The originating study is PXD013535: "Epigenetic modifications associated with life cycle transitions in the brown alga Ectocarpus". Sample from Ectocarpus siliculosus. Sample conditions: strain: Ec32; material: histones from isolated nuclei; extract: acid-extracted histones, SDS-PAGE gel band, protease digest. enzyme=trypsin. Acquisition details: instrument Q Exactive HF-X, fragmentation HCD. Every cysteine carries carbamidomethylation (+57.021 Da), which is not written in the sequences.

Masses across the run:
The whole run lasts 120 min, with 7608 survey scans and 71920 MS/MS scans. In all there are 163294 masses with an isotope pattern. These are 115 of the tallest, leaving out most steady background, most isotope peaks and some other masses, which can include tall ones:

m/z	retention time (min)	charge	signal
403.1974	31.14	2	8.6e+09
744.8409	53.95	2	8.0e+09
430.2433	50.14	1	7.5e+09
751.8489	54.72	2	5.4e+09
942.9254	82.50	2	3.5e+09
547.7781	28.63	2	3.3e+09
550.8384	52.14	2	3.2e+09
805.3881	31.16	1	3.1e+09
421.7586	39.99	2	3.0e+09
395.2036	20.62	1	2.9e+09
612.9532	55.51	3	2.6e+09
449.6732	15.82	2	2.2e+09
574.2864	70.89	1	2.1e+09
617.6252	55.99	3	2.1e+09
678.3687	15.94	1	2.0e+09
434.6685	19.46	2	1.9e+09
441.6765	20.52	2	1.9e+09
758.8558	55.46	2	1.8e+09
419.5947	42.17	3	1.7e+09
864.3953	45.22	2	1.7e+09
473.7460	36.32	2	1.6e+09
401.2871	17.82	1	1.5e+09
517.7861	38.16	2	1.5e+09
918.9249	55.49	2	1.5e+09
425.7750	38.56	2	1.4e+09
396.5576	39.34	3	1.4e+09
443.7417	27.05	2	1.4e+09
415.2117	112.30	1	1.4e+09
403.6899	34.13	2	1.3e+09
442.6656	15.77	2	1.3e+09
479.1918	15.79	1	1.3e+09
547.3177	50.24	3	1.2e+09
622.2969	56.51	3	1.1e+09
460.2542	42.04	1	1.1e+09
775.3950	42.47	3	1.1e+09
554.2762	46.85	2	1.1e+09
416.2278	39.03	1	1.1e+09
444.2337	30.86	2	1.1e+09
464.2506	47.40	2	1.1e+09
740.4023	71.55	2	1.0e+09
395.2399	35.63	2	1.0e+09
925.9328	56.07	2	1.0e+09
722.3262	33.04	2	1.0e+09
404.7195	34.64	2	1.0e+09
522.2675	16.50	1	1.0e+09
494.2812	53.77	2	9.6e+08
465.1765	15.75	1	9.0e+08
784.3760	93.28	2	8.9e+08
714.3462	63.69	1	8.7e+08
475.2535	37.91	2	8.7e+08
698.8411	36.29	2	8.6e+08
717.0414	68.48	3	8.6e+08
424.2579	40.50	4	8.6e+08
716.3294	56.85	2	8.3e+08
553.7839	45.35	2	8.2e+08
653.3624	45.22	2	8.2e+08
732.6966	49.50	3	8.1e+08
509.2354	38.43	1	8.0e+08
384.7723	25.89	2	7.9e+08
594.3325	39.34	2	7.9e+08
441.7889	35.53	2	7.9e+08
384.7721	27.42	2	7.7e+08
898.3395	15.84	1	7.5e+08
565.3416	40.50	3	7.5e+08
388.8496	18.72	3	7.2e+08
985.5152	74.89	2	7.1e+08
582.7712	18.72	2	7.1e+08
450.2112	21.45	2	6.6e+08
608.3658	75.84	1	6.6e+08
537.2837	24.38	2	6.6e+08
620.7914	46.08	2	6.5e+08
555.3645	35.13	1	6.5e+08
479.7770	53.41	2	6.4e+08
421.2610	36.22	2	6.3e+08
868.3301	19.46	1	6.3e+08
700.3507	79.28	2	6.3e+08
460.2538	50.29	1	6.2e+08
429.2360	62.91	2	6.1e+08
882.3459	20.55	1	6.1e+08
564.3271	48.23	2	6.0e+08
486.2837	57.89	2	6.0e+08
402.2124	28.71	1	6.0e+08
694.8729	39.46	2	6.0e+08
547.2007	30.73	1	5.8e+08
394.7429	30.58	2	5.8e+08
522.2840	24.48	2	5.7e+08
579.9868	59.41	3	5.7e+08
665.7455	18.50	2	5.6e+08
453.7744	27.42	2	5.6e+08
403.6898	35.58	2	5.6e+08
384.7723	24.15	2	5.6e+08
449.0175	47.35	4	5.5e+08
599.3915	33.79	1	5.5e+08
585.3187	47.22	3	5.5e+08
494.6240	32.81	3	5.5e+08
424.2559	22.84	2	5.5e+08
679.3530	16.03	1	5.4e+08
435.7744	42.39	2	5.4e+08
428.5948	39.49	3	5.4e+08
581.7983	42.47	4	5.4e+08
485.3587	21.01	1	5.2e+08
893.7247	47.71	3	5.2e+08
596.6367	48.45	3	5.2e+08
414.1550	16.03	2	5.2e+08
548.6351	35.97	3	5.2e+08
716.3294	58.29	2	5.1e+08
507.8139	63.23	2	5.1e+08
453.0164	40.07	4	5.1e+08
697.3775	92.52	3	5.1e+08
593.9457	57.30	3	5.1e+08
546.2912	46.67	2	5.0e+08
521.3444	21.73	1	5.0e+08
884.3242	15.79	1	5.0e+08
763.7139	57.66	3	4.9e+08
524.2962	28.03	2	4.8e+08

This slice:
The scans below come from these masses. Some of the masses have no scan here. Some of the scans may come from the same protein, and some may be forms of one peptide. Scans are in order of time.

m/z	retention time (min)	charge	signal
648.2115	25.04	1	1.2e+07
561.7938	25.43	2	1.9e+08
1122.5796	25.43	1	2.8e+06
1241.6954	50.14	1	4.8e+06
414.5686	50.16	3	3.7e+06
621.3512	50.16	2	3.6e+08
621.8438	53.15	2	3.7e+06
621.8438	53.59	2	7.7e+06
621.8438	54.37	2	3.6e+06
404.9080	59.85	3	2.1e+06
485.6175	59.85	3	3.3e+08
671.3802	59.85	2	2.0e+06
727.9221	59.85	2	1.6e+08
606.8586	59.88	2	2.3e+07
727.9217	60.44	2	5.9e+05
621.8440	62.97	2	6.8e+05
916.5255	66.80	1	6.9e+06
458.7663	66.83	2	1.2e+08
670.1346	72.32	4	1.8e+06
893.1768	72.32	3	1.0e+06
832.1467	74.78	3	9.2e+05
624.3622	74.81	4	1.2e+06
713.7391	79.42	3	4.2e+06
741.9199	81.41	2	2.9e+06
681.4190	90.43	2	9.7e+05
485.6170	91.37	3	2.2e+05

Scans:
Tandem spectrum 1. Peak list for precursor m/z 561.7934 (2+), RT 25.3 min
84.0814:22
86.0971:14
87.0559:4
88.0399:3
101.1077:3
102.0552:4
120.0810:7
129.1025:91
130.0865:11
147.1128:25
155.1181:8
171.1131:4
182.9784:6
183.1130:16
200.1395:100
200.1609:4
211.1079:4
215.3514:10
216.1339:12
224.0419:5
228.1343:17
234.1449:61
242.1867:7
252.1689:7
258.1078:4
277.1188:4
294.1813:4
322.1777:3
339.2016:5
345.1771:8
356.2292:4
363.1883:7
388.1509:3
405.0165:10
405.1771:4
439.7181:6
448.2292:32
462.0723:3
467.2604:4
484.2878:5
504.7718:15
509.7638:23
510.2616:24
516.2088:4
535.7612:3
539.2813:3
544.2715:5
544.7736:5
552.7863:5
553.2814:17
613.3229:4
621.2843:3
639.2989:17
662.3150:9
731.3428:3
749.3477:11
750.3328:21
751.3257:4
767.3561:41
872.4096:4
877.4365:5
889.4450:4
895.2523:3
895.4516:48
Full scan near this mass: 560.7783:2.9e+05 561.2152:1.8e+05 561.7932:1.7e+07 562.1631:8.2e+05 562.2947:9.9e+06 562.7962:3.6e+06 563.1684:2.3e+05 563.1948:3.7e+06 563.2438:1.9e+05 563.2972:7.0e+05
Proposed peptide: NLKQEFESK (99%)
Protein: Ferredoxin component (Esi_0059_0038, D8LQ48)
Fragment ions:
m/z 200.14: a(2)
m/z 129.10: y(1)-H2O
m/z 234.14: y(2)
m/z 895.45: y(7)
m/z 767.36: y(6)
m/z 448.23: y(7)++
m/z 147.11: y(1)
m/z 84.08: imm(K-NH3)
m/z 750.33: y(6)-NH3
m/z 228.13: b(2)
m/z 553.28: precursor-NH3++
m/z 639.30: y(5)
m/z 504.77: y(8)++
m/z 86.10: imm(L/I)
m/z 216.13: y(2)-H2O
m/z 130.09: y(1)-NH3
m/z 749.35: y(6)-H2O
m/z 345.18: y(3)-H2O
m/z 242.19: internal-LK
m/z 120.08: imm(F)
m/z 363.19: y(3)
m/z 439.72: y(7)-NH3++
m/z 339.20: b(3)-NH3
m/z 552.79: precursor-H2O++
m/z 877.44: y(7)-H2O
m/z 484.29: b(4)
m/z 258.11: internal-QE
m/z 405.18: internal-QEF
m/z 277.12: internal-EF
m/z 889.45: b(7)
m/z 87.06: a(1)
m/z 467.26: b(4)-NH3
m/z 872.41: b(7)-NH3
m/z 211.11: b(2)-NH3
m/z 356.23: b(3)
m/z 102.06: imm(E)
m/z 101.11: imm(K)
m/z 621.28: y(5)-H2O

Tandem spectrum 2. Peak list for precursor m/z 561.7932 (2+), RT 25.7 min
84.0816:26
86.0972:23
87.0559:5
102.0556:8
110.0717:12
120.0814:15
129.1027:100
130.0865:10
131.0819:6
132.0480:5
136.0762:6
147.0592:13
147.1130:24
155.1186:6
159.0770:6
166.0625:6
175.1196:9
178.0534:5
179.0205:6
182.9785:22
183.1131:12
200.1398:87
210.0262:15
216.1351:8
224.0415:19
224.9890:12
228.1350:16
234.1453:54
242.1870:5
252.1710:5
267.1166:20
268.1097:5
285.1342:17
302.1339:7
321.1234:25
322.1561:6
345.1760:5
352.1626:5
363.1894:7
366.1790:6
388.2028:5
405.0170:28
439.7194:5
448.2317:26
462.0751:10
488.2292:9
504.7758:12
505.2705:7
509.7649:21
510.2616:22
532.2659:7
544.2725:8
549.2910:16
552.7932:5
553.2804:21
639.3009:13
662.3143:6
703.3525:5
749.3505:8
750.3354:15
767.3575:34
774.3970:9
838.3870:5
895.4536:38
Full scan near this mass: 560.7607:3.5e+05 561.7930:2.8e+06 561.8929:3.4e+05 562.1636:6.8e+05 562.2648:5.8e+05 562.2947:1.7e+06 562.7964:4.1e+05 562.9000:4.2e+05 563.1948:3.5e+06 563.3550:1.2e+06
The same precursor as scan 1 and at about the same time. The peaks in common include scan 1's y(1), y(2), y(3), y(5), y(6), y(7), y(7)++ and y(8)++.
Proposed peptide: NLKQEFESK (99%)
Protein: Ferredoxin component (Esi_0059_0038, D8LQ48)
Fragment ions:
m/z 129.10: y(1)-H2O
m/z 200.14: a(2)
m/z 234.15: y(2)
m/z 895.45: y(7)
m/z 767.36: y(6)
m/z 448.23: y(7)++
m/z 84.08: imm(K-NH3)
m/z 147.11: y(1)
m/z 86.10: imm(L/I)
m/z 510.26: y(4)
m/z 553.28: precursor-NH3++
m/z 228.14: b(2)
m/z 750.34: y(6)-NH3
m/z 120.08: imm(F)
m/z 639.30: y(5)
m/z 504.78: y(8)++
m/z 130.09: y(1)-NH3
m/z 102.06: imm(E)
m/z 216.14: y(2)-H2O
m/z 749.35: y(6)-H2O
m/z 363.19: y(3)
m/z 439.72: y(7)-NH3++
m/z 87.06: a(1)
m/z 242.19: internal-LK
m/z 345.18: y(3)-H2O
m/z 552.79: precursor-H2O++

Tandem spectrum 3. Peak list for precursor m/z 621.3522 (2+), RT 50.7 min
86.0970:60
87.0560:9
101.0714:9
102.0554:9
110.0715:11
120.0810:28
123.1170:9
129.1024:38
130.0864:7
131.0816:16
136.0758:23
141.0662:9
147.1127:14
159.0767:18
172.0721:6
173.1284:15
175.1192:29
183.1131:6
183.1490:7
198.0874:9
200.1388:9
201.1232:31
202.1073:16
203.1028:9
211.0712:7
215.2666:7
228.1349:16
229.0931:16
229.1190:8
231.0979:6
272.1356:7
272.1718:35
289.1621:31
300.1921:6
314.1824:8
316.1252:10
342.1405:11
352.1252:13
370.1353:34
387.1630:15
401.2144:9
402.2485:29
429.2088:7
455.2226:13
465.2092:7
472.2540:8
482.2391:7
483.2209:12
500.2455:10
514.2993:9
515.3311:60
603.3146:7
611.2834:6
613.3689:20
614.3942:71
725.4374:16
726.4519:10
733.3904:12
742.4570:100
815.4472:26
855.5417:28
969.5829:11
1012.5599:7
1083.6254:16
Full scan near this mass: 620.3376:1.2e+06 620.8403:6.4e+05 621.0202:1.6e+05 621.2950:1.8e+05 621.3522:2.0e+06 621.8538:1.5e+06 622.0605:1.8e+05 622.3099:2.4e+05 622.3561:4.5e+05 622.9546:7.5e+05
Proposed peptide: ASGGNIQVLINR (99%)
Protein: Ferredoxin component (Esi_0059_0038, D8LQ48)
Fragment ions:
m/z 742.46: y(6)
m/z 614.39: y(5)
m/z 86.10: imm(L/I)
m/z 515.33: y(4)
m/z 370.14: b(5)-NH3
m/z 289.16: y(2)
m/z 402.25: y(3)
m/z 175.12: y(1)
m/z 855.54: y(7)
m/z 159.08: b(2)
m/z 228.13: internal-NI
m/z 229.09: internal-GGN
m/z 1083.63: y(10)
m/z 725.44: y(6)-NH3
m/z 131.08: a(2)
m/z 387.16: b(5)
m/z 483.22: b(6)-NH3
m/z 969.58: y(8)
m/z 316.13: internal-SGGN
m/z 500.25: b(6)
m/z 200.14: internal-NI-CO
m/z 141.07: b(2)-H2O
m/z 101.07: imm(Q)
m/z 87.06: imm(N)
m/z 198.09: b(3)-H2O
m/z 472.25: a(6)
m/z 272.14: y(2)-NH3
m/z 482.24: b(6)-H2O
m/z 611.28: b(7)-NH3
m/z 172.07: internal-GN
Apparently also in the isolation window: LDNGNIVLEPR [z=2] - b(2) 229.12, y(2) 272.17, y(3) 401.21, y(4) 514.30, y(5) 613.37, y(6) 726.45

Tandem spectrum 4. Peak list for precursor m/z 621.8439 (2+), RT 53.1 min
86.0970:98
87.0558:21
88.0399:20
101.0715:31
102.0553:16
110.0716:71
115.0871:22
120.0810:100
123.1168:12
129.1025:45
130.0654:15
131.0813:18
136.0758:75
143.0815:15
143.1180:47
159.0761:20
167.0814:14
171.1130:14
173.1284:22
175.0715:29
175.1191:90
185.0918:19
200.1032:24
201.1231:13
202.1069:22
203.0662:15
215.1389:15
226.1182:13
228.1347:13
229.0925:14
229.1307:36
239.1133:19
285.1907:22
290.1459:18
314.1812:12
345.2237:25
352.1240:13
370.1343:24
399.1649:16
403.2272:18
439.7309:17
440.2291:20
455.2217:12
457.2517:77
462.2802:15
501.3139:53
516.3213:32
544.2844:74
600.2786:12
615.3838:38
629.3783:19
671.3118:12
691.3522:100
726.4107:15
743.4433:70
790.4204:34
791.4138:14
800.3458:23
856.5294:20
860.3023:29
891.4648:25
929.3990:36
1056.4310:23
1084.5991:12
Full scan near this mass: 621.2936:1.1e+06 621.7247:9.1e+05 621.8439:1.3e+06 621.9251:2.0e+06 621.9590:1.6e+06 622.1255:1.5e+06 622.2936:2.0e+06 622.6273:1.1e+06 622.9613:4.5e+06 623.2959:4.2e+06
Relative to scan 3, this peptide measures about 0.98 Da heavier. Shared peaks include that scan's b(2) and y(1). Moved by the same mass: scan 3's y(2) to 290.15, y(3) to 403.23, y(4) to 516.32, y(5) to 615.38, y(6) to 743.44.
Proposed peptide: ASGGNIQVLIN(+0.98)R (99%)
Protein: Ferredoxin component (Esi_0059_0038, D8LQ48)
Fragment ions:
m/z 86.10: imm(L/I)
m/z 175.12: y(1)
m/z 743.44: y(6)
m/z 615.38: y(5)
m/z 516.32: y(4)
m/z 101.07: imm(Q)
m/z 370.13: b(5)-NH3
m/z 87.06: imm(N)
m/z 856.53: y(7)
m/z 159.08: b(2)
m/z 290.15: y(2)
m/z 403.23: y(3)
m/z 131.08: a(2)
m/z 726.41: y(6)-NH3
m/z 229.09: internal-GGN
m/z 1084.60: y(10)

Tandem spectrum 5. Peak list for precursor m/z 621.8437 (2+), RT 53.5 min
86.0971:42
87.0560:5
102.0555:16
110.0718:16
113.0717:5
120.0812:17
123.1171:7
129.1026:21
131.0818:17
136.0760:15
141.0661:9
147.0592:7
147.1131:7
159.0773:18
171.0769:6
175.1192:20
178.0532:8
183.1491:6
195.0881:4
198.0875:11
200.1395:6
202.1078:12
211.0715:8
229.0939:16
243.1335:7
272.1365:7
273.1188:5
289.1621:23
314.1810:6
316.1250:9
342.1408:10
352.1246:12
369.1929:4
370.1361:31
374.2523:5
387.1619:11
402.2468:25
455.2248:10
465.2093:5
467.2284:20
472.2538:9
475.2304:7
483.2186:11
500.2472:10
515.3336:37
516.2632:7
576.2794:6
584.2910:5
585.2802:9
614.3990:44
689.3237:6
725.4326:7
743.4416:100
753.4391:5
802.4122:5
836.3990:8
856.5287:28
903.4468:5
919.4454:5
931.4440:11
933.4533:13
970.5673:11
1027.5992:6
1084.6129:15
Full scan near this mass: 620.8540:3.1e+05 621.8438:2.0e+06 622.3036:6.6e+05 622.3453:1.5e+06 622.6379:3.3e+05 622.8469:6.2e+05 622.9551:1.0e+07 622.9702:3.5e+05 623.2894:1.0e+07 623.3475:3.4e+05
Same precursor as scan 4 and at about the same time. A modification may sit on another residue here, which would move the fragments between the two sites. Shared peaks include scan 4's b(2), y(1), y(6), y(7) and y(10).
Proposed peptide: ASGGNIQ(+0.98)VLINR (99%)
Protein: Ferredoxin component (Esi_0059_0038, D8LQ48)
Fragment ions:
m/z 743.44: y(6)
m/z 614.40: y(5)
m/z 86.10: imm(L/I)
m/z 515.33: y(4)
m/z 370.14: b(5)-NH3
m/z 856.53: y(7)
m/z 402.25: y(3)
m/z 289.16: y(2)
m/z 175.12: y(1)
m/z 159.08: b(2)
m/z 131.08: a(2)
m/z 229.09: internal-GGN
m/z 1084.61: y(10)
m/z 387.16: b(5)
m/z 483.22: b(6)-NH3
m/z 198.09: b(3)-H2O
m/z 970.57: y(8)
m/z 500.25: b(6)
m/z 316.13: internal-SGGN
m/z 141.07: b(2)-H2O
m/z 472.25: a(6)
m/z 272.14: y(2)-NH3
m/z 243.13: internal-IQ(+0.98)
m/z 1027.60: y(9)
m/z 273.12: b(4)
m/z 87.06: imm(N)

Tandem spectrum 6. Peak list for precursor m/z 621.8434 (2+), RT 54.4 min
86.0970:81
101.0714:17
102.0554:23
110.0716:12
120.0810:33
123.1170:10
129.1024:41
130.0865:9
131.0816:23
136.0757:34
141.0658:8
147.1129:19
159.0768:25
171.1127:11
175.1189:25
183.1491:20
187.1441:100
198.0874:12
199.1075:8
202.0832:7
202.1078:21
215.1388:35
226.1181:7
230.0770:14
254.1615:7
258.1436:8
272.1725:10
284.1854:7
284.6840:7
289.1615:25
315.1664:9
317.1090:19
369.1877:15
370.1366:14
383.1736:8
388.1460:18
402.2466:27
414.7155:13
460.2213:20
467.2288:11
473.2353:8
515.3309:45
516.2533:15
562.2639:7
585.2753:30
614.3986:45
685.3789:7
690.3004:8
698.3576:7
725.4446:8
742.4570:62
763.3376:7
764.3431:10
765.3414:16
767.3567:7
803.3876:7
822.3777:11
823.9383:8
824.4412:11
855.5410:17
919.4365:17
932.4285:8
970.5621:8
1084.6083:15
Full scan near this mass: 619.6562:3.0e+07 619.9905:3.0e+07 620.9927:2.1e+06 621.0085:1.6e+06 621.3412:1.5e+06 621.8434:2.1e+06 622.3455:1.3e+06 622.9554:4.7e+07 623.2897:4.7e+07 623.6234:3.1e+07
The same precursor as scan 5. A modification may sit on another residue here, which would move the fragments between the two sites. Shared peaks include scan 5's b(2), y(1), y(2), y(3), y(4), y(5), y(8) and y(10).
Proposed peptide: ASGGN(+0.98)IQVLINR (99%)
Protein: Ferredoxin component (Esi_0059_0038, D8LQ48)
Fragment ions:
m/z 86.10: imm(L/I)
m/z 742.46: y(6)
m/z 614.40: y(5)
m/z 515.33: y(4)
m/z 402.25: y(3)
m/z 289.16: y(2)
m/z 159.08: b(2)
m/z 175.12: y(1)
m/z 131.08: a(2)
m/z 317.11: internal-SGGN(+0.98)
m/z 388.15: b(5)
m/z 101.07: imm(Q)
m/z 855.54: y(7)
m/z 1084.61: y(10)
m/z 370.14: b(5)-H2O
m/z 230.08: internal-GGN(+0.98)
m/z 198.09: b(3)-H2O
m/z 970.56: y(8)
m/z 141.07: b(2)-H2O
m/z 202.08: internal-SGG

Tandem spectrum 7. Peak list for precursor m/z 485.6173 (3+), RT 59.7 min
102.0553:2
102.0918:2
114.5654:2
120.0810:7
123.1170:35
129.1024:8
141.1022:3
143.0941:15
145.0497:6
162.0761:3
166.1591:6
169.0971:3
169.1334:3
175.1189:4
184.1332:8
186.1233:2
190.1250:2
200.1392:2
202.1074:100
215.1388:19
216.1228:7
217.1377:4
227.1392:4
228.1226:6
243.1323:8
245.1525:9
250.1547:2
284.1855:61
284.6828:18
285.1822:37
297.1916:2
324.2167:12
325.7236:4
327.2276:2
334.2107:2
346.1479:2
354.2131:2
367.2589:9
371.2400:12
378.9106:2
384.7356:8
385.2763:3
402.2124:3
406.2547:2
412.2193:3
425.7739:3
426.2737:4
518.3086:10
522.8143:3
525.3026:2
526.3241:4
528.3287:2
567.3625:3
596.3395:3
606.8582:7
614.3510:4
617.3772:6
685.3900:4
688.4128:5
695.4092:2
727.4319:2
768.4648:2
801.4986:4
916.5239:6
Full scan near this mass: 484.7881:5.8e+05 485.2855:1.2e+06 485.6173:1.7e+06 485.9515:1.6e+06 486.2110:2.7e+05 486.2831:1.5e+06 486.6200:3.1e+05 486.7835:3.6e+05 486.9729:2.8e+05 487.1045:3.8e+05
Proposed peptide: LEPAKDLAVFPVR (99%)
Protein: Ferredoxin component (Esi_0059_0038, D8LQ48)
Fragment ions:
m/z 215.14: a(2)
m/z 371.24: y(3)
m/z 518.31: y(4)
m/z 243.13: b(2)
m/z 120.08: imm(F)
m/z 606.86: y(11)++
m/z 617.38: y(5)
m/z 916.52: y(8)
m/z 688.41: y(6)
m/z 175.12: y(1)
m/z 801.50: y(7)
m/z 522.81: y(9)++
m/z 102.06: imm(E)
m/z 186.12: y(3)++
m/z 354.21: y(3)-NH3

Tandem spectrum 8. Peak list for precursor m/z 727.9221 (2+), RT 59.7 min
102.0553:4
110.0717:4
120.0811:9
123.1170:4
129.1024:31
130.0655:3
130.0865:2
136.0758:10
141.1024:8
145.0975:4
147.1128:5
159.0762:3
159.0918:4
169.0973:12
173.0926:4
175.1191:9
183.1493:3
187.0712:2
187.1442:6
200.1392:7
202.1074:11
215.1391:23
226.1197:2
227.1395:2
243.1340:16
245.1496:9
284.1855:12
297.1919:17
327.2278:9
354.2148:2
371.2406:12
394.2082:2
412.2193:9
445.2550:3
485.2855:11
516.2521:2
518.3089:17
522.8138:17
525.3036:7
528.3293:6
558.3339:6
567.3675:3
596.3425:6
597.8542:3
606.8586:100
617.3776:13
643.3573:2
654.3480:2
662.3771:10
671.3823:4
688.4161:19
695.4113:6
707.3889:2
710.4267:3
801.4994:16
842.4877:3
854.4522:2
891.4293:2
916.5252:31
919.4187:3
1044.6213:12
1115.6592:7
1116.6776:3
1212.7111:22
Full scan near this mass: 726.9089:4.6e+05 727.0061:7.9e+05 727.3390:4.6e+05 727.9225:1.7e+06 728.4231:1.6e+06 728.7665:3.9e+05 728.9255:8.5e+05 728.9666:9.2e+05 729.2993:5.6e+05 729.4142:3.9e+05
The same neutral mass as scan 7, at another charge and at about the same time. Shared peaks include scan 7's y(3), y(4), y(5), y(6), y(7), y(8), y(9)++ and y(11)++.
Proposed peptide: LEPAKDLAVFPVR (99%)
Protein: Ferredoxin component (Esi_0059_0038, D8LQ48)
Fragment ions:
m/z 606.86: y(11)++
m/z 916.53: y(8)
m/z 215.14: a(2)
m/z 1212.71: y(11)
m/z 688.42: y(6)
m/z 297.19: internal-PAK
m/z 522.81: y(9)++
m/z 518.31: y(4)
m/z 801.50: y(7)
m/z 243.13: b(2)
m/z 617.38: y(5)
m/z 169.10: internal-PA
m/z 1044.62: y(9)
m/z 371.24: y(3)
m/z 662.38: y(12)-H2O++
m/z 175.12: y(1)
m/z 412.22: internal-PAKD
m/z 120.08: imm(F)
m/z 141.10: internal-PA-CO
m/z 200.14: internal-AK
m/z 1115.66: y(10)
m/z 525.30: internal-PAKDL
m/z 558.33: y(10)++
m/z 596.34: internal-PAKDLA
m/z 671.38: y(12)++
m/z 102.06: imm(E)
m/z 597.85: y(11)-H2O++
m/z 354.21: y(3)-NH3
m/z 654.35: b(6)

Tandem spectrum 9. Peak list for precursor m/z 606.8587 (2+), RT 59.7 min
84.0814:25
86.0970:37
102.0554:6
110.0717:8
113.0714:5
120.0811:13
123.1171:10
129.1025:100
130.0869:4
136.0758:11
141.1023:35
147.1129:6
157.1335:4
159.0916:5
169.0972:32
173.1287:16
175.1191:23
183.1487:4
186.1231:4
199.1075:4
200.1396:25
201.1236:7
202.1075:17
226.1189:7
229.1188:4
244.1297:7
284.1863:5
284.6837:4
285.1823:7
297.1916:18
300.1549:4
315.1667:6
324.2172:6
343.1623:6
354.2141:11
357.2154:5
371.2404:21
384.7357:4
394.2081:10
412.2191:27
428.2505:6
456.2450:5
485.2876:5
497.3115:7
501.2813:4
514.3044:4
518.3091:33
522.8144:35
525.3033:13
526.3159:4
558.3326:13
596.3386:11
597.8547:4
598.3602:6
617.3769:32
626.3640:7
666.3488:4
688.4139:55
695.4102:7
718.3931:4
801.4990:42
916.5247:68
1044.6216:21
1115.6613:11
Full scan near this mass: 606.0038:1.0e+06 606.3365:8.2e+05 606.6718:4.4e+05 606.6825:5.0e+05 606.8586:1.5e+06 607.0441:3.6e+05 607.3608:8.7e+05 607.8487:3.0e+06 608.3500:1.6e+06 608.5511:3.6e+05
Compared with scan 8, the neutral mass is about 242.13 Da lighter. The two peak together, so the shorter may have broken off the longer in the ion source. Shared peaks include scan 8's y(5), y(6), y(7), y(8), y(9), y(9)++, y(10) and y(10)++. Moved by the same mass: that scan's b(6) to 412.22 (b(4) here).
Proposed peptide: PAKDLAVFPVR (99%)
Protein: Ferredoxin component (Esi_0059_0038, D8LQ48)
Fragment ions:
m/z 916.52: y(8)
m/z 688.41: y(6)
m/z 801.50: y(7)
m/z 86.10: imm(L/I)
m/z 522.81: y(9)++
m/z 141.10: a(2)
m/z 518.31: y(4)
m/z 617.38: y(5)
m/z 169.10: b(2)
m/z 412.22: b(4)
m/z 84.08: imm(K-NH3)
m/z 200.14: internal-AK
m/z 175.12: y(1)
m/z 371.24: y(3)
m/z 1044.62: y(9)
m/z 297.19: b(3)
m/z 525.30: b(5)
m/z 558.33: y(10)++
m/z 120.08: imm(F)
m/z 354.21: y(3)-NH3
m/z 596.34: b(6)
m/z 1115.66: y(10)
m/z 394.21: b(4)-H2O
m/z 497.31: a(5)
m/z 201.12: internal-DL-CO
m/z 244.13: internal-KD
m/z 695.41: b(7)
m/z 315.17: internal-AKD
m/z 428.25: internal-AKDL
m/z 357.22: internal-KDL
m/z 229.12: internal-DL
m/z 514.30: y(9)-NH3++
m/z 501.28: y(4)-NH3
m/z 597.85: precursor-H2O++
m/z 300.15: internal-DLA

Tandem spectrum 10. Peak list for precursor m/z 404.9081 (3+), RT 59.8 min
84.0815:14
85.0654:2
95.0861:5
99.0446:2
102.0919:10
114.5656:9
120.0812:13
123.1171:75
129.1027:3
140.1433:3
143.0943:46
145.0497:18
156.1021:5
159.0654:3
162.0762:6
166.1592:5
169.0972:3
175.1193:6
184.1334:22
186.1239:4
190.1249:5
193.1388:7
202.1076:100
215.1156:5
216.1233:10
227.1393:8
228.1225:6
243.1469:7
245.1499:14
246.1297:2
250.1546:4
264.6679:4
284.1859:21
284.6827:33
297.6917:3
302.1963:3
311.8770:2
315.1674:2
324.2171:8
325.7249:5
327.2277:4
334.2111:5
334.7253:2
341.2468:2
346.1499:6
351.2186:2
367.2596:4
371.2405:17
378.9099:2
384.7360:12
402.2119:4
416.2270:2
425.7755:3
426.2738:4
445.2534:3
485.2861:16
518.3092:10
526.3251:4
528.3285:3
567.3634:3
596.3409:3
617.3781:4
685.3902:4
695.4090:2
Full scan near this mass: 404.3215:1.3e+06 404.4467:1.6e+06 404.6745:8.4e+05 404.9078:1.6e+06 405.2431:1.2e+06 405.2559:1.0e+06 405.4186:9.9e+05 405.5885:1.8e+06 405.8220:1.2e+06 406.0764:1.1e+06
Same neutral mass as scan 9, at another charge and at about the same time. The peaks in common include scan 9's b(2), b(6), b(7), y(1), y(3), y(4) and y(5).
Proposed peptide: PAKDLAVFPVR (55%)
Protein: Ferredoxin component (Esi_0059_0038, D8LQ48), if the peptide is right
Fragment ions:
m/z 371.24: y(3)
m/z 84.08: imm(K-NH3)
m/z 120.08: imm(F)
m/z 518.31: y(4)
m/z 175.12: y(1)
m/z 186.12: y(3)++
m/z 617.38: y(5)
m/z 596.34: b(6)
m/z 169.10: b(2)
m/z 695.41: b(7)

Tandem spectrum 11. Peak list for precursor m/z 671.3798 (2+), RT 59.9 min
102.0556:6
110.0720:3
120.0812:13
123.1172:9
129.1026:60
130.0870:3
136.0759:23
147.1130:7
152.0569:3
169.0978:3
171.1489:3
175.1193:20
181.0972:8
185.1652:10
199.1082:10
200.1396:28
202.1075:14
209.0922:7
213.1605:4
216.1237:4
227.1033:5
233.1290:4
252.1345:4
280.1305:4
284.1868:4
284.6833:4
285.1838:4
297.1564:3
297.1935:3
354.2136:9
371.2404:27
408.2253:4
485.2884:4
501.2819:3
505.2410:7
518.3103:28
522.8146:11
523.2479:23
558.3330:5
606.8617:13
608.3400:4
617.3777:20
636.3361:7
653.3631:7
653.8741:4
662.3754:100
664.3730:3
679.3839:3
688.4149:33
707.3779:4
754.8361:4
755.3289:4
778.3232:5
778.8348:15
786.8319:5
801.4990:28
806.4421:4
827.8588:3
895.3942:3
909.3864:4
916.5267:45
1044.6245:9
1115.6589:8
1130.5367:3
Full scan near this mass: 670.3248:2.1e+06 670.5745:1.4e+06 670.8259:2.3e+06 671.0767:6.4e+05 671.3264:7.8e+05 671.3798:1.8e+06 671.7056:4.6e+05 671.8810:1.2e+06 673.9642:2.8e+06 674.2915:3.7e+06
Against scan 8, the neutral mass is about 113.08 Da lighter. The two peak together, so the shorter may have broken off the longer in the ion source. The peaks in common include that scan's y(6), y(7), y(8), y(9), y(9)++, y(10), y(10)++ and y(11)++.
Proposed peptide: EPAKDLAVFPVR (99%)
Protein: Ferredoxin component (Esi_0059_0038, D8LQ48)
Fragment ions:
m/z 662.38: precursor-H2O++
m/z 916.53: y(8)
m/z 688.41: y(6)
m/z 200.14: internal-AK
m/z 518.31: y(4)
m/z 801.50: y(7)
m/z 371.24: y(3)
m/z 523.25: b(5)-H2O
m/z 175.12: y(1)
m/z 617.38: y(5)
m/z 120.08: imm(F)
m/z 606.86: y(11)++
m/z 522.81: y(9)++
m/z 199.11: a(2)
m/z 354.21: y(3)-NH3
m/z 1044.62: y(9)
m/z 1115.66: y(10)
m/z 209.09: b(2)-H2O
m/z 636.34: b(6)-H2O
m/z 102.06: a(1)
m/z 558.33: y(10)++
m/z 227.10: b(2)
m/z 707.38: b(7)-H2O
m/z 408.23: b(4)-H2O
m/z 806.44: b(8)-H2O
m/z 280.13: b(3)-H2O
m/z 297.19: internal-PAK
m/z 501.28: y(4)-NH3
m/z 169.10: internal-PA

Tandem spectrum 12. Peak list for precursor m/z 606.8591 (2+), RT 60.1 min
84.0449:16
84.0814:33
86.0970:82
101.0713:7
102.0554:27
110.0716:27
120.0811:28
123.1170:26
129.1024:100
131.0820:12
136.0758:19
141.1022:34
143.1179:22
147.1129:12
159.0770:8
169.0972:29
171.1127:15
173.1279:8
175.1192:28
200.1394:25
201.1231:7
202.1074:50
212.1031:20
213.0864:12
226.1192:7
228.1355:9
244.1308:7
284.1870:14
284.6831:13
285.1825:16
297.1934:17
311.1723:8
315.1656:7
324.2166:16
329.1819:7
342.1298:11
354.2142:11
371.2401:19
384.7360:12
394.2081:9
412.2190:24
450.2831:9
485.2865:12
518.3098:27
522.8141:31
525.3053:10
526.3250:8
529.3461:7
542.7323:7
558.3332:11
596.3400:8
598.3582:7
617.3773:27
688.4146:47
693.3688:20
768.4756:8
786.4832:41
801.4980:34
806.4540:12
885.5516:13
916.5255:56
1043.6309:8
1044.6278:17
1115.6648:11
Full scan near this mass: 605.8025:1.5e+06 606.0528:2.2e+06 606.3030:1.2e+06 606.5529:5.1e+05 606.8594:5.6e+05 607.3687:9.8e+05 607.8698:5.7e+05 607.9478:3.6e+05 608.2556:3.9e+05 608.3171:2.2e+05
Same precursor as scan 9 and at about the same time. The peaks in common include that scan's y(5), y(6), y(7), y(8), y(9), y(9)++, y(10) and y(10)++.
Proposed peptide: PAKDLAVFPVR (99%)
Protein: Ferredoxin component (Esi_0059_0038, D8LQ48)
Fragment ions:
m/z 86.10: imm(L/I)
m/z 916.53: y(8)
m/z 688.41: y(6)
m/z 801.50: y(7)
m/z 141.10: a(2)
m/z 84.08: imm(K-NH3)
m/z 522.81: y(9)++
m/z 169.10: b(2)
m/z 175.12: y(1)
m/z 120.08: imm(F)
m/z 617.38: y(5)
m/z 518.31: y(4)
m/z 200.14: internal-AK
m/z 412.22: b(4)
m/z 143.12: internal-AV-CO
m/z 371.24: y(3)
m/z 1044.63: y(9)
m/z 297.19: b(3)
m/z 171.11: internal-AV
m/z 354.21: y(3)-NH3
m/z 558.33: y(10)++
m/z 1115.66: y(10)
m/z 525.31: b(5)
m/z 394.21: b(4)-H2O
m/z 596.34: b(6)
m/z 244.13: internal-KD
m/z 315.17: internal-AKD

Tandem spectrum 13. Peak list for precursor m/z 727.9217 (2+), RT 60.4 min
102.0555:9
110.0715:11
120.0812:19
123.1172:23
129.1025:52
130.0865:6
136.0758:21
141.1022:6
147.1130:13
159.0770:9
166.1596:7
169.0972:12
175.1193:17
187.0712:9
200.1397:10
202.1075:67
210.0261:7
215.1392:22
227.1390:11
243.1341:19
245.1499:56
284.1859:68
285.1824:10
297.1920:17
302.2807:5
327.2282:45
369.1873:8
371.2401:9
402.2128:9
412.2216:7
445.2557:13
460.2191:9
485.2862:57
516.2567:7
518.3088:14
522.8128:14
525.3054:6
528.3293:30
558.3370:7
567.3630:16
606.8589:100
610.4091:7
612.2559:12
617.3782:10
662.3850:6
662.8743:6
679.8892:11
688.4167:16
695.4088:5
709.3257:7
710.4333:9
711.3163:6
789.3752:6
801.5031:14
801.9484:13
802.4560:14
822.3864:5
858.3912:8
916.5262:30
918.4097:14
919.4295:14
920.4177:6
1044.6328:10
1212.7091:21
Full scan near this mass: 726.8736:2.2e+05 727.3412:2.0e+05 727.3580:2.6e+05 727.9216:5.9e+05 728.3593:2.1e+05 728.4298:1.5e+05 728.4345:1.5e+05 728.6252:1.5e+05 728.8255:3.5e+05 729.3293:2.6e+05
The same precursor as scan 8. The peaks in common include scan 8's y(5), y(6), y(7), y(8), y(9)++, y(10)++, y(11) and y(11)++.
Proposed peptide: LEPAKDLAVFPVR (99%)
Protein: Ferredoxin component (Esi_0059_0038, D8LQ48)
Fragment ions:
m/z 606.86: y(11)++
m/z 916.53: y(8)
m/z 215.14: a(2)
m/z 1212.71: y(11)
m/z 243.13: b(2)
m/z 120.08: imm(F)
m/z 297.19: internal-PAK
m/z 175.12: y(1)
m/z 688.42: y(6)
m/z 801.50: y(7)
m/z 518.31: y(4)
m/z 522.81: y(9)++
m/z 617.38: y(5)
m/z 102.06: imm(E)
m/z 371.24: y(3)
m/z 412.22: internal-PAKD
m/z 558.34: y(10)++
m/z 525.31: internal-PAKDL

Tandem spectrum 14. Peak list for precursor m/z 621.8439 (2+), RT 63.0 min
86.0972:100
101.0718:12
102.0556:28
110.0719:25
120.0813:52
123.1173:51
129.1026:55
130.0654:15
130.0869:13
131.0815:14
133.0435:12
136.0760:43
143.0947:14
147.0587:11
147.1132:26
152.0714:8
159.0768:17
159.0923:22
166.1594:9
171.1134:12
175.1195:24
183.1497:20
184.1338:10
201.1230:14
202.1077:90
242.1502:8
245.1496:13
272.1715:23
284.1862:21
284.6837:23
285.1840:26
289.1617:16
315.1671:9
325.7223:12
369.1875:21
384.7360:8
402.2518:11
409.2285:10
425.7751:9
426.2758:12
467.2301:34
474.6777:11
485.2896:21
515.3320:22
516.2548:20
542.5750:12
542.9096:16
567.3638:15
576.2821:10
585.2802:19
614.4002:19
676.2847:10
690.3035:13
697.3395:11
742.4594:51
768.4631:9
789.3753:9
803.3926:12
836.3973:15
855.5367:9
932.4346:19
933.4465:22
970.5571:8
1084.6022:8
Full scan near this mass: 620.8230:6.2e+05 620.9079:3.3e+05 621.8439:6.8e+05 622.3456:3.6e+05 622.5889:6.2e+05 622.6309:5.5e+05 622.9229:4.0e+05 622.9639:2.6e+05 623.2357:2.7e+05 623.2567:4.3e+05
Same precursor as scan 4, but 10 min later. A modification may sit on another residue here, which would move the fragments between the two sites. Shared peaks include scan 4's b(2), y(1) and y(10).
Proposed peptide: ASGGN(+0.98)IQVLINR (98%)
Protein: Ferredoxin component (Esi_0059_0038, D8LQ48)
Fragment ions:
m/z 86.10: imm(L/I)
m/z 742.46: y(6)
m/z 175.12: y(1)
m/z 515.33: y(4)
m/z 614.40: y(5)
m/z 159.08: b(2)
m/z 289.16: y(2)
m/z 131.08: a(2)
m/z 101.07: imm(Q)
m/z 402.25: y(3)
m/z 855.54: y(7)
m/z 1084.60: y(10)
m/z 970.56: y(8)

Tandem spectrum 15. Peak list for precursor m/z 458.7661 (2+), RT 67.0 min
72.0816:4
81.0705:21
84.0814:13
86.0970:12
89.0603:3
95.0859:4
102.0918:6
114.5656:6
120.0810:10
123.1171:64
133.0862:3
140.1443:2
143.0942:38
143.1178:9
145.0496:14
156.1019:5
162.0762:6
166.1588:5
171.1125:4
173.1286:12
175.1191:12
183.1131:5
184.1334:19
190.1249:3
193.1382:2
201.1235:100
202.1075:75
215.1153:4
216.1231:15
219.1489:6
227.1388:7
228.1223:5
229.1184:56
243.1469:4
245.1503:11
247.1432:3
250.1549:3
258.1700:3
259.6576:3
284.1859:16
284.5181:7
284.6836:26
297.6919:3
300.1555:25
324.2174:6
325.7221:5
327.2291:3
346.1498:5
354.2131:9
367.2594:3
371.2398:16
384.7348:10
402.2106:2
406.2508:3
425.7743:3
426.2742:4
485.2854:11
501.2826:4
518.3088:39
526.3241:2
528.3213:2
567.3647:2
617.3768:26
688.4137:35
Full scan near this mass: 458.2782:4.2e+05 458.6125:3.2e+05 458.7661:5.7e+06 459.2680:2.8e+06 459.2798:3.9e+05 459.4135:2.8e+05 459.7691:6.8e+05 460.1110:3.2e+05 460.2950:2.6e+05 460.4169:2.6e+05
Compared with scan 9, the neutral mass is about 296.19 Da lighter. Shared peaks include scan 9's y(1), y(3), y(4), y(5) and y(6). Moved by the same mass: scan 9's b(5) to 229.12 (b(2) here), b(6) to 300.16 (b(3) here).
Proposed peptide: DLAVFPVR (99%)
Protein: Ferredoxin component (Esi_0059_0038, D8LQ48)
Fragment ions:
m/z 201.12: a(2)
m/z 229.12: b(2)
m/z 518.31: y(4)
m/z 688.41: y(6)
m/z 617.38: y(5)
m/z 300.16: b(3)
m/z 371.24: y(3)
m/z 86.10: imm(L/I)
m/z 175.12: y(1)
m/z 120.08: imm(F)
m/z 354.21: y(3)-NH3
m/z 143.12: internal-AV-CO
m/z 219.15: internal-VF-CO
m/z 72.08: imm(V)
m/z 171.11: internal-AV
m/z 501.28: y(4)-NH3
m/z 259.66: y(4)++
m/z 247.14: internal-VF

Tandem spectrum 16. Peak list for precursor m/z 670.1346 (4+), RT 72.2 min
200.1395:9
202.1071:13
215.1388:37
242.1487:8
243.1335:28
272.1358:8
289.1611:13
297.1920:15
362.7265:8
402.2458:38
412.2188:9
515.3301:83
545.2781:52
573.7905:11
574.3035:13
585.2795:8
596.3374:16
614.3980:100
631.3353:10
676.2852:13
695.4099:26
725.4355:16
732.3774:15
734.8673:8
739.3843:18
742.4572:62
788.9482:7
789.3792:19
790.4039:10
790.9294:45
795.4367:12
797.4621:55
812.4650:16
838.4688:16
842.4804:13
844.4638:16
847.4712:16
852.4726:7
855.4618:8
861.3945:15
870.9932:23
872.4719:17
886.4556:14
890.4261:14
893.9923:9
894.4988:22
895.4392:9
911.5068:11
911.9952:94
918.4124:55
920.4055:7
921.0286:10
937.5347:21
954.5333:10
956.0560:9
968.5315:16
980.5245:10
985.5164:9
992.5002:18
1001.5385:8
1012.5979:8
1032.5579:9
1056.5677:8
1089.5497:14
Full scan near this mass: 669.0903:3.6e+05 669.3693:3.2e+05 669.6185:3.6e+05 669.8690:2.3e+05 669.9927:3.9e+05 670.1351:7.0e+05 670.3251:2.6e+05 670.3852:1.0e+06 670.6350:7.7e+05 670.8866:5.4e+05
Compared with scan 3, this peptide measures about 1435.82 Da heavier. The peaks in common include scan 3's y(2), y(3), y(4), y(5) and y(6).
Proposed peptide: LEPAKDLAVFPVRASGGNIQVLINR (99%)
Protein: Ferredoxin component (Esi_0059_0038, D8LQ48)
Fragment ions:
m/z 614.40: y(5)
m/z 912.00: b(18)++
m/z 515.33: y(4)
m/z 742.46: y(6)
m/z 797.46: y(15)++
m/z 402.25: y(3)
m/z 215.14: a(2)
m/z 243.13: b(2)
m/z 870.99: y(16)++
m/z 937.53: b(9)
m/z 812.47: y(23)+++
m/z 596.34: internal-PAKDLA
m/z 968.53: b(19)++
m/z 838.47: b(8)
m/z 725.44: y(6)-NH3
m/z 297.19: internal-PAK
m/z 289.16: y(2)
m/z 1032.56: b(20)++
m/z 412.22: internal-PAKD
m/z 200.14: internal-AK
m/z 956.06: y(18)++
m/z 1012.60: y(19)++
m/z 242.15: internal-IQ
m/z 272.14: y(2)-NH3
m/z 788.95: b(15)-H2O++

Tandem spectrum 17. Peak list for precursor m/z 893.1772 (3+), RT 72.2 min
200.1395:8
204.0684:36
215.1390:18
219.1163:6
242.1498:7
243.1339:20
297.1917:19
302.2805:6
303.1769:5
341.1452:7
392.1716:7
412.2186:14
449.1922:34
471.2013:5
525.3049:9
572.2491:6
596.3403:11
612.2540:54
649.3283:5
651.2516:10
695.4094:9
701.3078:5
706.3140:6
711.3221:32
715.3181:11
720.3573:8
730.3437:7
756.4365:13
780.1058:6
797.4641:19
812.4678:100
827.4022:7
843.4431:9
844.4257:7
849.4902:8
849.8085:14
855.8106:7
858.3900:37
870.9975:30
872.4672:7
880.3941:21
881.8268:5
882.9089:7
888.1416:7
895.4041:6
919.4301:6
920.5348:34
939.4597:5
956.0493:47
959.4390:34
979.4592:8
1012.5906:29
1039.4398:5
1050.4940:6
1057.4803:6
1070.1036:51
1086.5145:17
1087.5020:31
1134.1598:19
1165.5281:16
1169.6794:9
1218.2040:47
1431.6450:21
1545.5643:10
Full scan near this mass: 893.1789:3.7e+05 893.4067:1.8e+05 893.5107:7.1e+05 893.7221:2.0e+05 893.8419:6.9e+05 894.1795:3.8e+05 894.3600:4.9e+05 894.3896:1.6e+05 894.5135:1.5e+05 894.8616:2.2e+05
Same neutral mass as scan 16, at another charge and at about the same time. The peaks in common include scan 16's b(2), y(15)++, y(16)++, y(18)++, y(19)++ and y(23)+++.
Proposed peptide: LEPAKDLAVFPVRASGGNIQVLINR (90%)
Protein: Ferredoxin component (Esi_0059_0038, D8LQ48)
Fragment ions:
m/z 812.47: y(23)+++
m/z 1070.10: y(20)++
m/z 1218.20: y(23)++
m/z 956.05: y(18)++
m/z 920.53: y(17)++
m/z 871.00: y(16)++
m/z 1012.59: y(19)++
m/z 243.13: b(2)
m/z 297.19: internal-PAK
m/z 797.46: y(15)++
m/z 1134.16: y(21)++
m/z 215.14: a(2)
m/z 412.22: internal-PAKD
m/z 596.34: internal-PAKDLA
m/z 525.30: internal-PAKDL
m/z 1169.68: y(22)++

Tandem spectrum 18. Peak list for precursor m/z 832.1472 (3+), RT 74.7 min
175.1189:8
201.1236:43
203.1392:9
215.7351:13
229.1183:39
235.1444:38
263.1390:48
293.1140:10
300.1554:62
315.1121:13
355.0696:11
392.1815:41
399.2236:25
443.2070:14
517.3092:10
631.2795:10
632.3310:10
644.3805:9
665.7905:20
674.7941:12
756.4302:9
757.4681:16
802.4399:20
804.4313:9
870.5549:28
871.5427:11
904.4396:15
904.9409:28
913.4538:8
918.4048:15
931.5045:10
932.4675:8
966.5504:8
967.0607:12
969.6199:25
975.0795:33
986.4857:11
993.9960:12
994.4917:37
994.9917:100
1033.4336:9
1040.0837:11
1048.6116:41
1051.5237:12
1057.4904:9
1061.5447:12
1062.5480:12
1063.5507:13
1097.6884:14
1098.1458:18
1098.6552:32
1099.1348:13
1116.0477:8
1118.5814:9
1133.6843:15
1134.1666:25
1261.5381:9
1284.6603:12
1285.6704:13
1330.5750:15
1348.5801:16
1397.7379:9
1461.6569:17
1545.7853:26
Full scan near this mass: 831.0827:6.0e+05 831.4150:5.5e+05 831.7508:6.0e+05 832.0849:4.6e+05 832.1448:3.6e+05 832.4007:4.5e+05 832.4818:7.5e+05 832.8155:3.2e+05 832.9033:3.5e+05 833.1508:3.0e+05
Relative to scan 15, this peptide measures about 1577.90 Da heavier. Shared peaks include scan 15's b(2) and b(3). Moved by the same mass, divided by the ion's charge: scan 15's y(4)++ to 1048.61 (y(19)++ here).
Proposed peptide: DLAVFPVRASGGNIQVLINRNLK (90%)
Protein: Ferredoxin component (Esi_0059_0038, D8LQ48)
Fragment ions:
m/z 300.16: b(3)
m/z 201.12: a(2)
m/z 1048.61: y(19)++
m/z 229.12: b(2)
m/z 975.08: y(18)++
m/z 1098.66: y(20)++ isotope
m/z 870.55: y(7)
m/z 969.62: y(8)
m/z 399.22: b(4)
m/z 1098.15: y(20)++
m/z 757.47: y(6)
m/z 1097.69: y(9)
m/z 1285.67: b(13) isotope
m/z 1284.66: b(13)
m/z 967.06: y(18)-NH3++ isotope
m/z 1040.08: y(19)-NH3++
m/z 1397.74: b(14)
m/z 804.43: b(16)-NH3++
m/z 644.38: y(5)
m/z 966.55: y(18)-NH3++
Apparently also in the isolation window: VYELPGCKPGETVMQGLDSLAAR [z=3] - y(1) 175.12, b(2) 263.14, b(3) 392.18, y(5) 517.31, y(8) 802.44, y(10) 1061.54

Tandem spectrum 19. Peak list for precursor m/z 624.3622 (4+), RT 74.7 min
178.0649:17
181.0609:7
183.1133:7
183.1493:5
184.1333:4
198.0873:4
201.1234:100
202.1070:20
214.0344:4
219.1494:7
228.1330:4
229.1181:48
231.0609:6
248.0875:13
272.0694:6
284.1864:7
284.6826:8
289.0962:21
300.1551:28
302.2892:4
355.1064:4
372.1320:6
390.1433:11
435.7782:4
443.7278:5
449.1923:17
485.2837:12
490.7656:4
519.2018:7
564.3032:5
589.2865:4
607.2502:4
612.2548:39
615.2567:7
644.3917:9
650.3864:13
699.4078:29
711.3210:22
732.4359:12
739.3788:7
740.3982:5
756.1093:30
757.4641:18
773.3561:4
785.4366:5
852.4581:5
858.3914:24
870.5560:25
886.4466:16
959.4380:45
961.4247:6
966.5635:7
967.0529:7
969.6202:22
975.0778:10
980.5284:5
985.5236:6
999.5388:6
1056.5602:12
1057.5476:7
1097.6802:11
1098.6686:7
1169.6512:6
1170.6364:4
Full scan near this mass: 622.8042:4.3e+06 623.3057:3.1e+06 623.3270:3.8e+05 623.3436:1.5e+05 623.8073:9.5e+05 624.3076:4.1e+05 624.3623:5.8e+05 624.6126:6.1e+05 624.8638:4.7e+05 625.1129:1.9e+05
The same neutral mass as scan 18, at another charge and at about the same time. Shared peaks include scan 18's b(2), b(3), y(5), y(6), y(7), y(8), y(9) and y(18)++.
Proposed peptide: DLAVFPVRASGGNIQVLINRNLK (99%)
Protein: Ferredoxin component (Esi_0059_0038, D8LQ48)
Fragment ions:
m/z 201.12: a(2)
m/z 229.12: b(2)
m/z 756.11: y(21)+++
m/z 699.41: y(19)+++
m/z 300.16: b(3)
m/z 870.56: y(7)
m/z 969.62: y(8)
m/z 757.46: y(6)
m/z 650.39: y(18)+++
m/z 732.44: y(20)+++
m/z 485.28: b(9)++
m/z 1097.68: y(9)
m/z 975.08: y(18)++
m/z 644.39: y(5)
m/z 966.56: y(18)-NH3++
m/z 228.13: internal-NI
m/z 435.78: y(7)++
m/z 1170.64: b(12)

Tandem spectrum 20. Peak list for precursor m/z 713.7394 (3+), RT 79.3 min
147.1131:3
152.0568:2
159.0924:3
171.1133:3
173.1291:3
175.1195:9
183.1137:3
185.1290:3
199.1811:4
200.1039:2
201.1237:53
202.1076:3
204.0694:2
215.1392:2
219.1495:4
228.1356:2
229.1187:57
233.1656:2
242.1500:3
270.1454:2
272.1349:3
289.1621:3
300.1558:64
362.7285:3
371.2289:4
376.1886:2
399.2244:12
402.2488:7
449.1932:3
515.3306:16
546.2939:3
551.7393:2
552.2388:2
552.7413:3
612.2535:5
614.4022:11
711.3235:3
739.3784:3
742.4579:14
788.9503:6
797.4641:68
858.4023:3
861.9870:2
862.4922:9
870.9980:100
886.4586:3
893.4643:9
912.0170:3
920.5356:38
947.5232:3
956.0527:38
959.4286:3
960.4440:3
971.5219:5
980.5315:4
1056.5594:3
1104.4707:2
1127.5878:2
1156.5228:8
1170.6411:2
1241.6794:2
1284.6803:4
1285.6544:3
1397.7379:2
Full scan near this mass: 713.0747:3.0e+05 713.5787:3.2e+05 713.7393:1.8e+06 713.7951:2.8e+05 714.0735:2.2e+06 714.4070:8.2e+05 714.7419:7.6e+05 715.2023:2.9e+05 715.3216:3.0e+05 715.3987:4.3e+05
Compared with scan 19, this peptide measures about 355.22 Da lighter. The peaks in common include that scan's b(2) and b(3). Moved by the same mass: that scan's y(5) to 289.16 (y(2) here), y(6) to 402.25 (y(3) here), y(7) to 515.33 (y(4) here), y(8) to 614.40 (y(5) here), y(9) to 742.46 (y(6) here).
Proposed peptide: DLAVFPVRASGGNIQVLINR (99%)
Protein: Ferredoxin component (Esi_0059_0038, D8LQ48)
Fragment ions:
m/z 871.00: y(16)++
m/z 797.46: y(15)++
m/z 300.16: b(3)
m/z 229.12: b(2)
m/z 201.12: a(2)
m/z 956.05: y(18)++
m/z 920.54: y(17)++
m/z 515.33: y(4)
m/z 742.46: y(6)
m/z 399.22: b(4)
m/z 614.40: y(5)
m/z 175.12: y(1)
m/z 862.49: y(16)-NH3++
m/z 402.25: y(3)
m/z 788.95: y(15)-NH3++
m/z 1284.68: b(13)
m/z 371.23: a(4)
m/z 242.15: internal-IQ
m/z 289.16: y(2)
m/z 272.13: y(2)-NH3
m/z 171.11: internal-AV
m/z 185.13: internal-LA
m/z 546.29: b(5)
m/z 912.02: y(17)-NH3++
m/z 861.99: y(16)-H2O++
m/z 228.14: internal-NI

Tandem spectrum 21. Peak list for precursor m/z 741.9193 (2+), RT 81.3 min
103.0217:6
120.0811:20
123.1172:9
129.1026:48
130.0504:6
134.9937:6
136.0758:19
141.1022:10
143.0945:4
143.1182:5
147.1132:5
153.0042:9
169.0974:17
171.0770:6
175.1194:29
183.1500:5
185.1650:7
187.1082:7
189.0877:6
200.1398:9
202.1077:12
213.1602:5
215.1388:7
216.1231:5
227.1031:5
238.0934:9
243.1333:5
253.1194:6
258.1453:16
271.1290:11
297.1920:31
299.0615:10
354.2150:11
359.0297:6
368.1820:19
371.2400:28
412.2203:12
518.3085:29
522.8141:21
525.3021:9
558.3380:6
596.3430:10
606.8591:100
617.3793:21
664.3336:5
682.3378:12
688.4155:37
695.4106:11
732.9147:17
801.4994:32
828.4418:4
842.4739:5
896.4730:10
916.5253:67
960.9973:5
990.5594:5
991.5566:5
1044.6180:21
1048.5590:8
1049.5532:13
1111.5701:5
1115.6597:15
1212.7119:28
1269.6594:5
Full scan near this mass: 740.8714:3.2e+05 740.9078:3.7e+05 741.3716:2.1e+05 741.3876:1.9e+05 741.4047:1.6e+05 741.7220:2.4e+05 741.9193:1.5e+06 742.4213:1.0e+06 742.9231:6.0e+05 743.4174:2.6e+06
Relative to scan 7, this peptide measures about 27.99 Da heavier. Shared peaks include that scan's y(3), y(4), y(5), y(6), y(7), y(8), y(9)++ and y(11)++. Moved by the same mass: scan 7's b(2) to 271.13.
Proposed peptide: (+27.99)-LEPAKDLAVFPVR (90%)
Protein: Ferredoxin component (Esi_0059_0038, D8LQ48)
Fragment ions:
m/z 606.86: y(11)++
m/z 916.53: y(8)
m/z 688.42: y(6)
m/z 801.50: y(7)
m/z 297.19: internal-PAK
m/z 175.12: y(1)
m/z 518.31: y(4)
m/z 1212.71: y(11)
m/z 371.24: y(3)
m/z 1044.62: y(9)
m/z 522.81: y(9)++
m/z 617.38: y(5)
m/z 120.08: imm(F)
m/z 368.18: b(3)
m/z 169.10: internal-PA
m/z 732.91: precursor-H2O++
m/z 1115.66: y(10)
m/z 682.34: b(6)
m/z 412.22: internal-PAKD
m/z 271.13: b(2)
m/z 354.22: y(3)-NH3
m/z 596.34: internal-PAKDLA
m/z 141.10: internal-PA-CO
m/z 525.30: internal-PAKDL
m/z 200.14: internal-AK
m/z 558.34: y(10)++
m/z 253.12: b(2)-H2O
m/z 243.13: a(2)
m/z 227.10: internal-EP
m/z 664.33: b(6)-H2O

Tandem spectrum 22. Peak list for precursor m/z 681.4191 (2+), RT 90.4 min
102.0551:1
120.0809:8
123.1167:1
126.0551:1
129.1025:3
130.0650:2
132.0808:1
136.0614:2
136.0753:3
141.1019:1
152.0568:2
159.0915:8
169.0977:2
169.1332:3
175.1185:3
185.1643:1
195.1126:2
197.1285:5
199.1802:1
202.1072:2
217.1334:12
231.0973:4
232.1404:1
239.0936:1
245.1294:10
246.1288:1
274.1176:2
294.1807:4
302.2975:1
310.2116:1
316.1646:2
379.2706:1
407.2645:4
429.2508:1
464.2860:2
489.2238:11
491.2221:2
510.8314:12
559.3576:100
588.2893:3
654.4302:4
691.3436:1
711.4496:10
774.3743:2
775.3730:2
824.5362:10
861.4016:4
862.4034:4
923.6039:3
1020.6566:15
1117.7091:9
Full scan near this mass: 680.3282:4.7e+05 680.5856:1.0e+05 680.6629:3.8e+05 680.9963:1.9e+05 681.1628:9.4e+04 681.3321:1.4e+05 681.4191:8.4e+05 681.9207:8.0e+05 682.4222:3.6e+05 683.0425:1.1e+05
Proposed peptide: PFPPVLGPLVLGR (99%)
Protein: Ferredoxin component (Esi_0059_0038, D8LQ48)
Fragment ions:
m/z 559.36: y(11)++
m/z 1020.66: y(10)
m/z 510.83: y(10)++
m/z 217.13: a(2)
m/z 711.45: y(7)
m/z 245.13: b(2)
m/z 824.54: y(8)
m/z 1117.71: y(11)
m/z 120.08: imm(F)
m/z 197.13: internal-PV
m/z 654.43: y(6)
m/z 294.18: internal-PPV
m/z 407.26: internal-PPVL
m/z 169.13: internal-PV-CO
m/z 923.60: y(9)
m/z 175.12: y(1)
m/z 195.11: internal-PP
m/z 464.29: internal-PPVLG
m/z 232.14: y(2)
m/z 310.21: internal-PVL

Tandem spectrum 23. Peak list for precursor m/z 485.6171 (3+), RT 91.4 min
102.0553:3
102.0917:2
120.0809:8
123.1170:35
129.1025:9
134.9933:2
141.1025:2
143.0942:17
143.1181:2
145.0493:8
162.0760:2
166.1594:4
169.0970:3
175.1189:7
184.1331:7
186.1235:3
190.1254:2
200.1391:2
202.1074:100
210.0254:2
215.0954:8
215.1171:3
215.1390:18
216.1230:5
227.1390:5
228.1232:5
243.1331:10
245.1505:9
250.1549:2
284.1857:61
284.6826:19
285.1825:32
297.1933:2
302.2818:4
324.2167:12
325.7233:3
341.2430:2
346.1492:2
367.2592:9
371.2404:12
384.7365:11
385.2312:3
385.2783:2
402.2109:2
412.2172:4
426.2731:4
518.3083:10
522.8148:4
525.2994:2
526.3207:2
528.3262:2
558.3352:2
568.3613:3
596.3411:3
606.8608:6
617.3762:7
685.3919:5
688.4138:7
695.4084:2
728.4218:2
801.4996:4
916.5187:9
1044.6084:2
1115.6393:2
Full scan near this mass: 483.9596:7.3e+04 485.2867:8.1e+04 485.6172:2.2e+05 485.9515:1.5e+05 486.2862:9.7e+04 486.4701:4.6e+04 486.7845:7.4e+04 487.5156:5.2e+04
Same neutral mass as scan 8, at another charge, but 32 min later. Recurring here: that scan's y(6), y(7), y(8), y(9), y(9)++, y(10), y(10)++ and y(11)++.
Proposed peptide: LEPAKDLAVFPVR (99%)
Protein: Ferredoxin component (Esi_0059_0038, D8LQ48)
Fragment ions:
m/z 215.14: a(2)
m/z 371.24: y(3)
m/z 518.31: y(4)
m/z 243.13: b(2)
m/z 916.52: y(8)
m/z 120.08: imm(F)
m/z 617.38: y(5)
m/z 175.12: y(1)
m/z 688.41: y(6)
m/z 606.86: y(11)++
m/z 801.50: y(7)
m/z 522.81: y(9)++
m/z 412.22: internal-PAKD
m/z 102.06: imm(E)
m/z 596.34: internal-PAKDLA
m/z 186.12: y(3)++
m/z 297.19: internal-PAK
m/z 558.34: y(10)++
m/z 1115.64: y(10)
m/z 525.30: internal-PAKDL
m/z 1044.61: y(9)

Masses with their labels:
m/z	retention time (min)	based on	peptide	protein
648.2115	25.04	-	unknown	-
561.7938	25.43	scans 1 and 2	NLKQEFESK	Ferredoxin component (D8LQ48)
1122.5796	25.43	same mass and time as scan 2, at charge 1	NLKQEFESK	Ferredoxin component (D8LQ48)
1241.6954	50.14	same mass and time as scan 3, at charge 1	ASGGNIQVLINR	Ferredoxin component (D8LQ48)
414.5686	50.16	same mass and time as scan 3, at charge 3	ASGGNIQVLINR	Ferredoxin component (D8LQ48)
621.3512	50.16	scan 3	ASGGNIQVLINR	Ferredoxin component (D8LQ48)
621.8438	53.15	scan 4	ASGGNIQVLIN(+0.98)R	Ferredoxin component (D8LQ48)
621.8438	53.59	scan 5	ASGGNIQ(+0.98)VLINR	Ferredoxin component (D8LQ48)
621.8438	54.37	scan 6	ASGGN(+0.98)IQVLINR	Ferredoxin component (D8LQ48)
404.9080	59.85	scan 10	PAKDLAVFPVR (uncertain)	Ferredoxin component (D8LQ48), if the peptide is right
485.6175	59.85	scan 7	LEPAKDLAVFPVR	Ferredoxin component (D8LQ48)
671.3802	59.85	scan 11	EPAKDLAVFPVR	Ferredoxin component (D8LQ48)
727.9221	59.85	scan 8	LEPAKDLAVFPVR	Ferredoxin component (D8LQ48)
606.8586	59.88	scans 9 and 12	PAKDLAVFPVR	Ferredoxin component (D8LQ48)
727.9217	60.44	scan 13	LEPAKDLAVFPVR	Ferredoxin component (D8LQ48)
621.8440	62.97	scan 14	ASGGN(+0.98)IQVLINR	Ferredoxin component (D8LQ48)
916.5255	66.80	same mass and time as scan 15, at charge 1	DLAVFPVR	Ferredoxin component (D8LQ48)
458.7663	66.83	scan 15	DLAVFPVR	Ferredoxin component (D8LQ48)
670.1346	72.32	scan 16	LEPAKDLAVFPVRASGGNIQVLINR	Ferredoxin component (D8LQ48)
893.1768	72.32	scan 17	LEPAKDLAVFPVRASGGNIQVLINR	Ferredoxin component (D8LQ48)
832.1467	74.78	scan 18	DLAVFPVRASGGNIQVLINRNLK	Ferredoxin component (D8LQ48)
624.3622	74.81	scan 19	DLAVFPVRASGGNIQVLINRNLK	Ferredoxin component (D8LQ48)
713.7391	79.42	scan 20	DLAVFPVRASGGNIQVLINR	Ferredoxin component (D8LQ48)
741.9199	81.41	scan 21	(+27.99)-LEPAKDLAVFPVR	Ferredoxin component (D8LQ48)
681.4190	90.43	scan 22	PFPPVLGPLVLGR	Ferredoxin component (D8LQ48)
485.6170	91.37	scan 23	LEPAKDLAVFPVR	Ferredoxin component (D8LQ48)

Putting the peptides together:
- Scans 1, 2, 3, 4, 5, 6, 7, 8, 9, 11, 12, 13, 14, 15, 16, 17, 18, 19, 20, 21, 22 and 23: 10 peptides of Ferredoxin component (Esi_0059_0038, D8LQ48). These scans cover residues 131-177 of its 194 residues. Scan 10 may belong here too.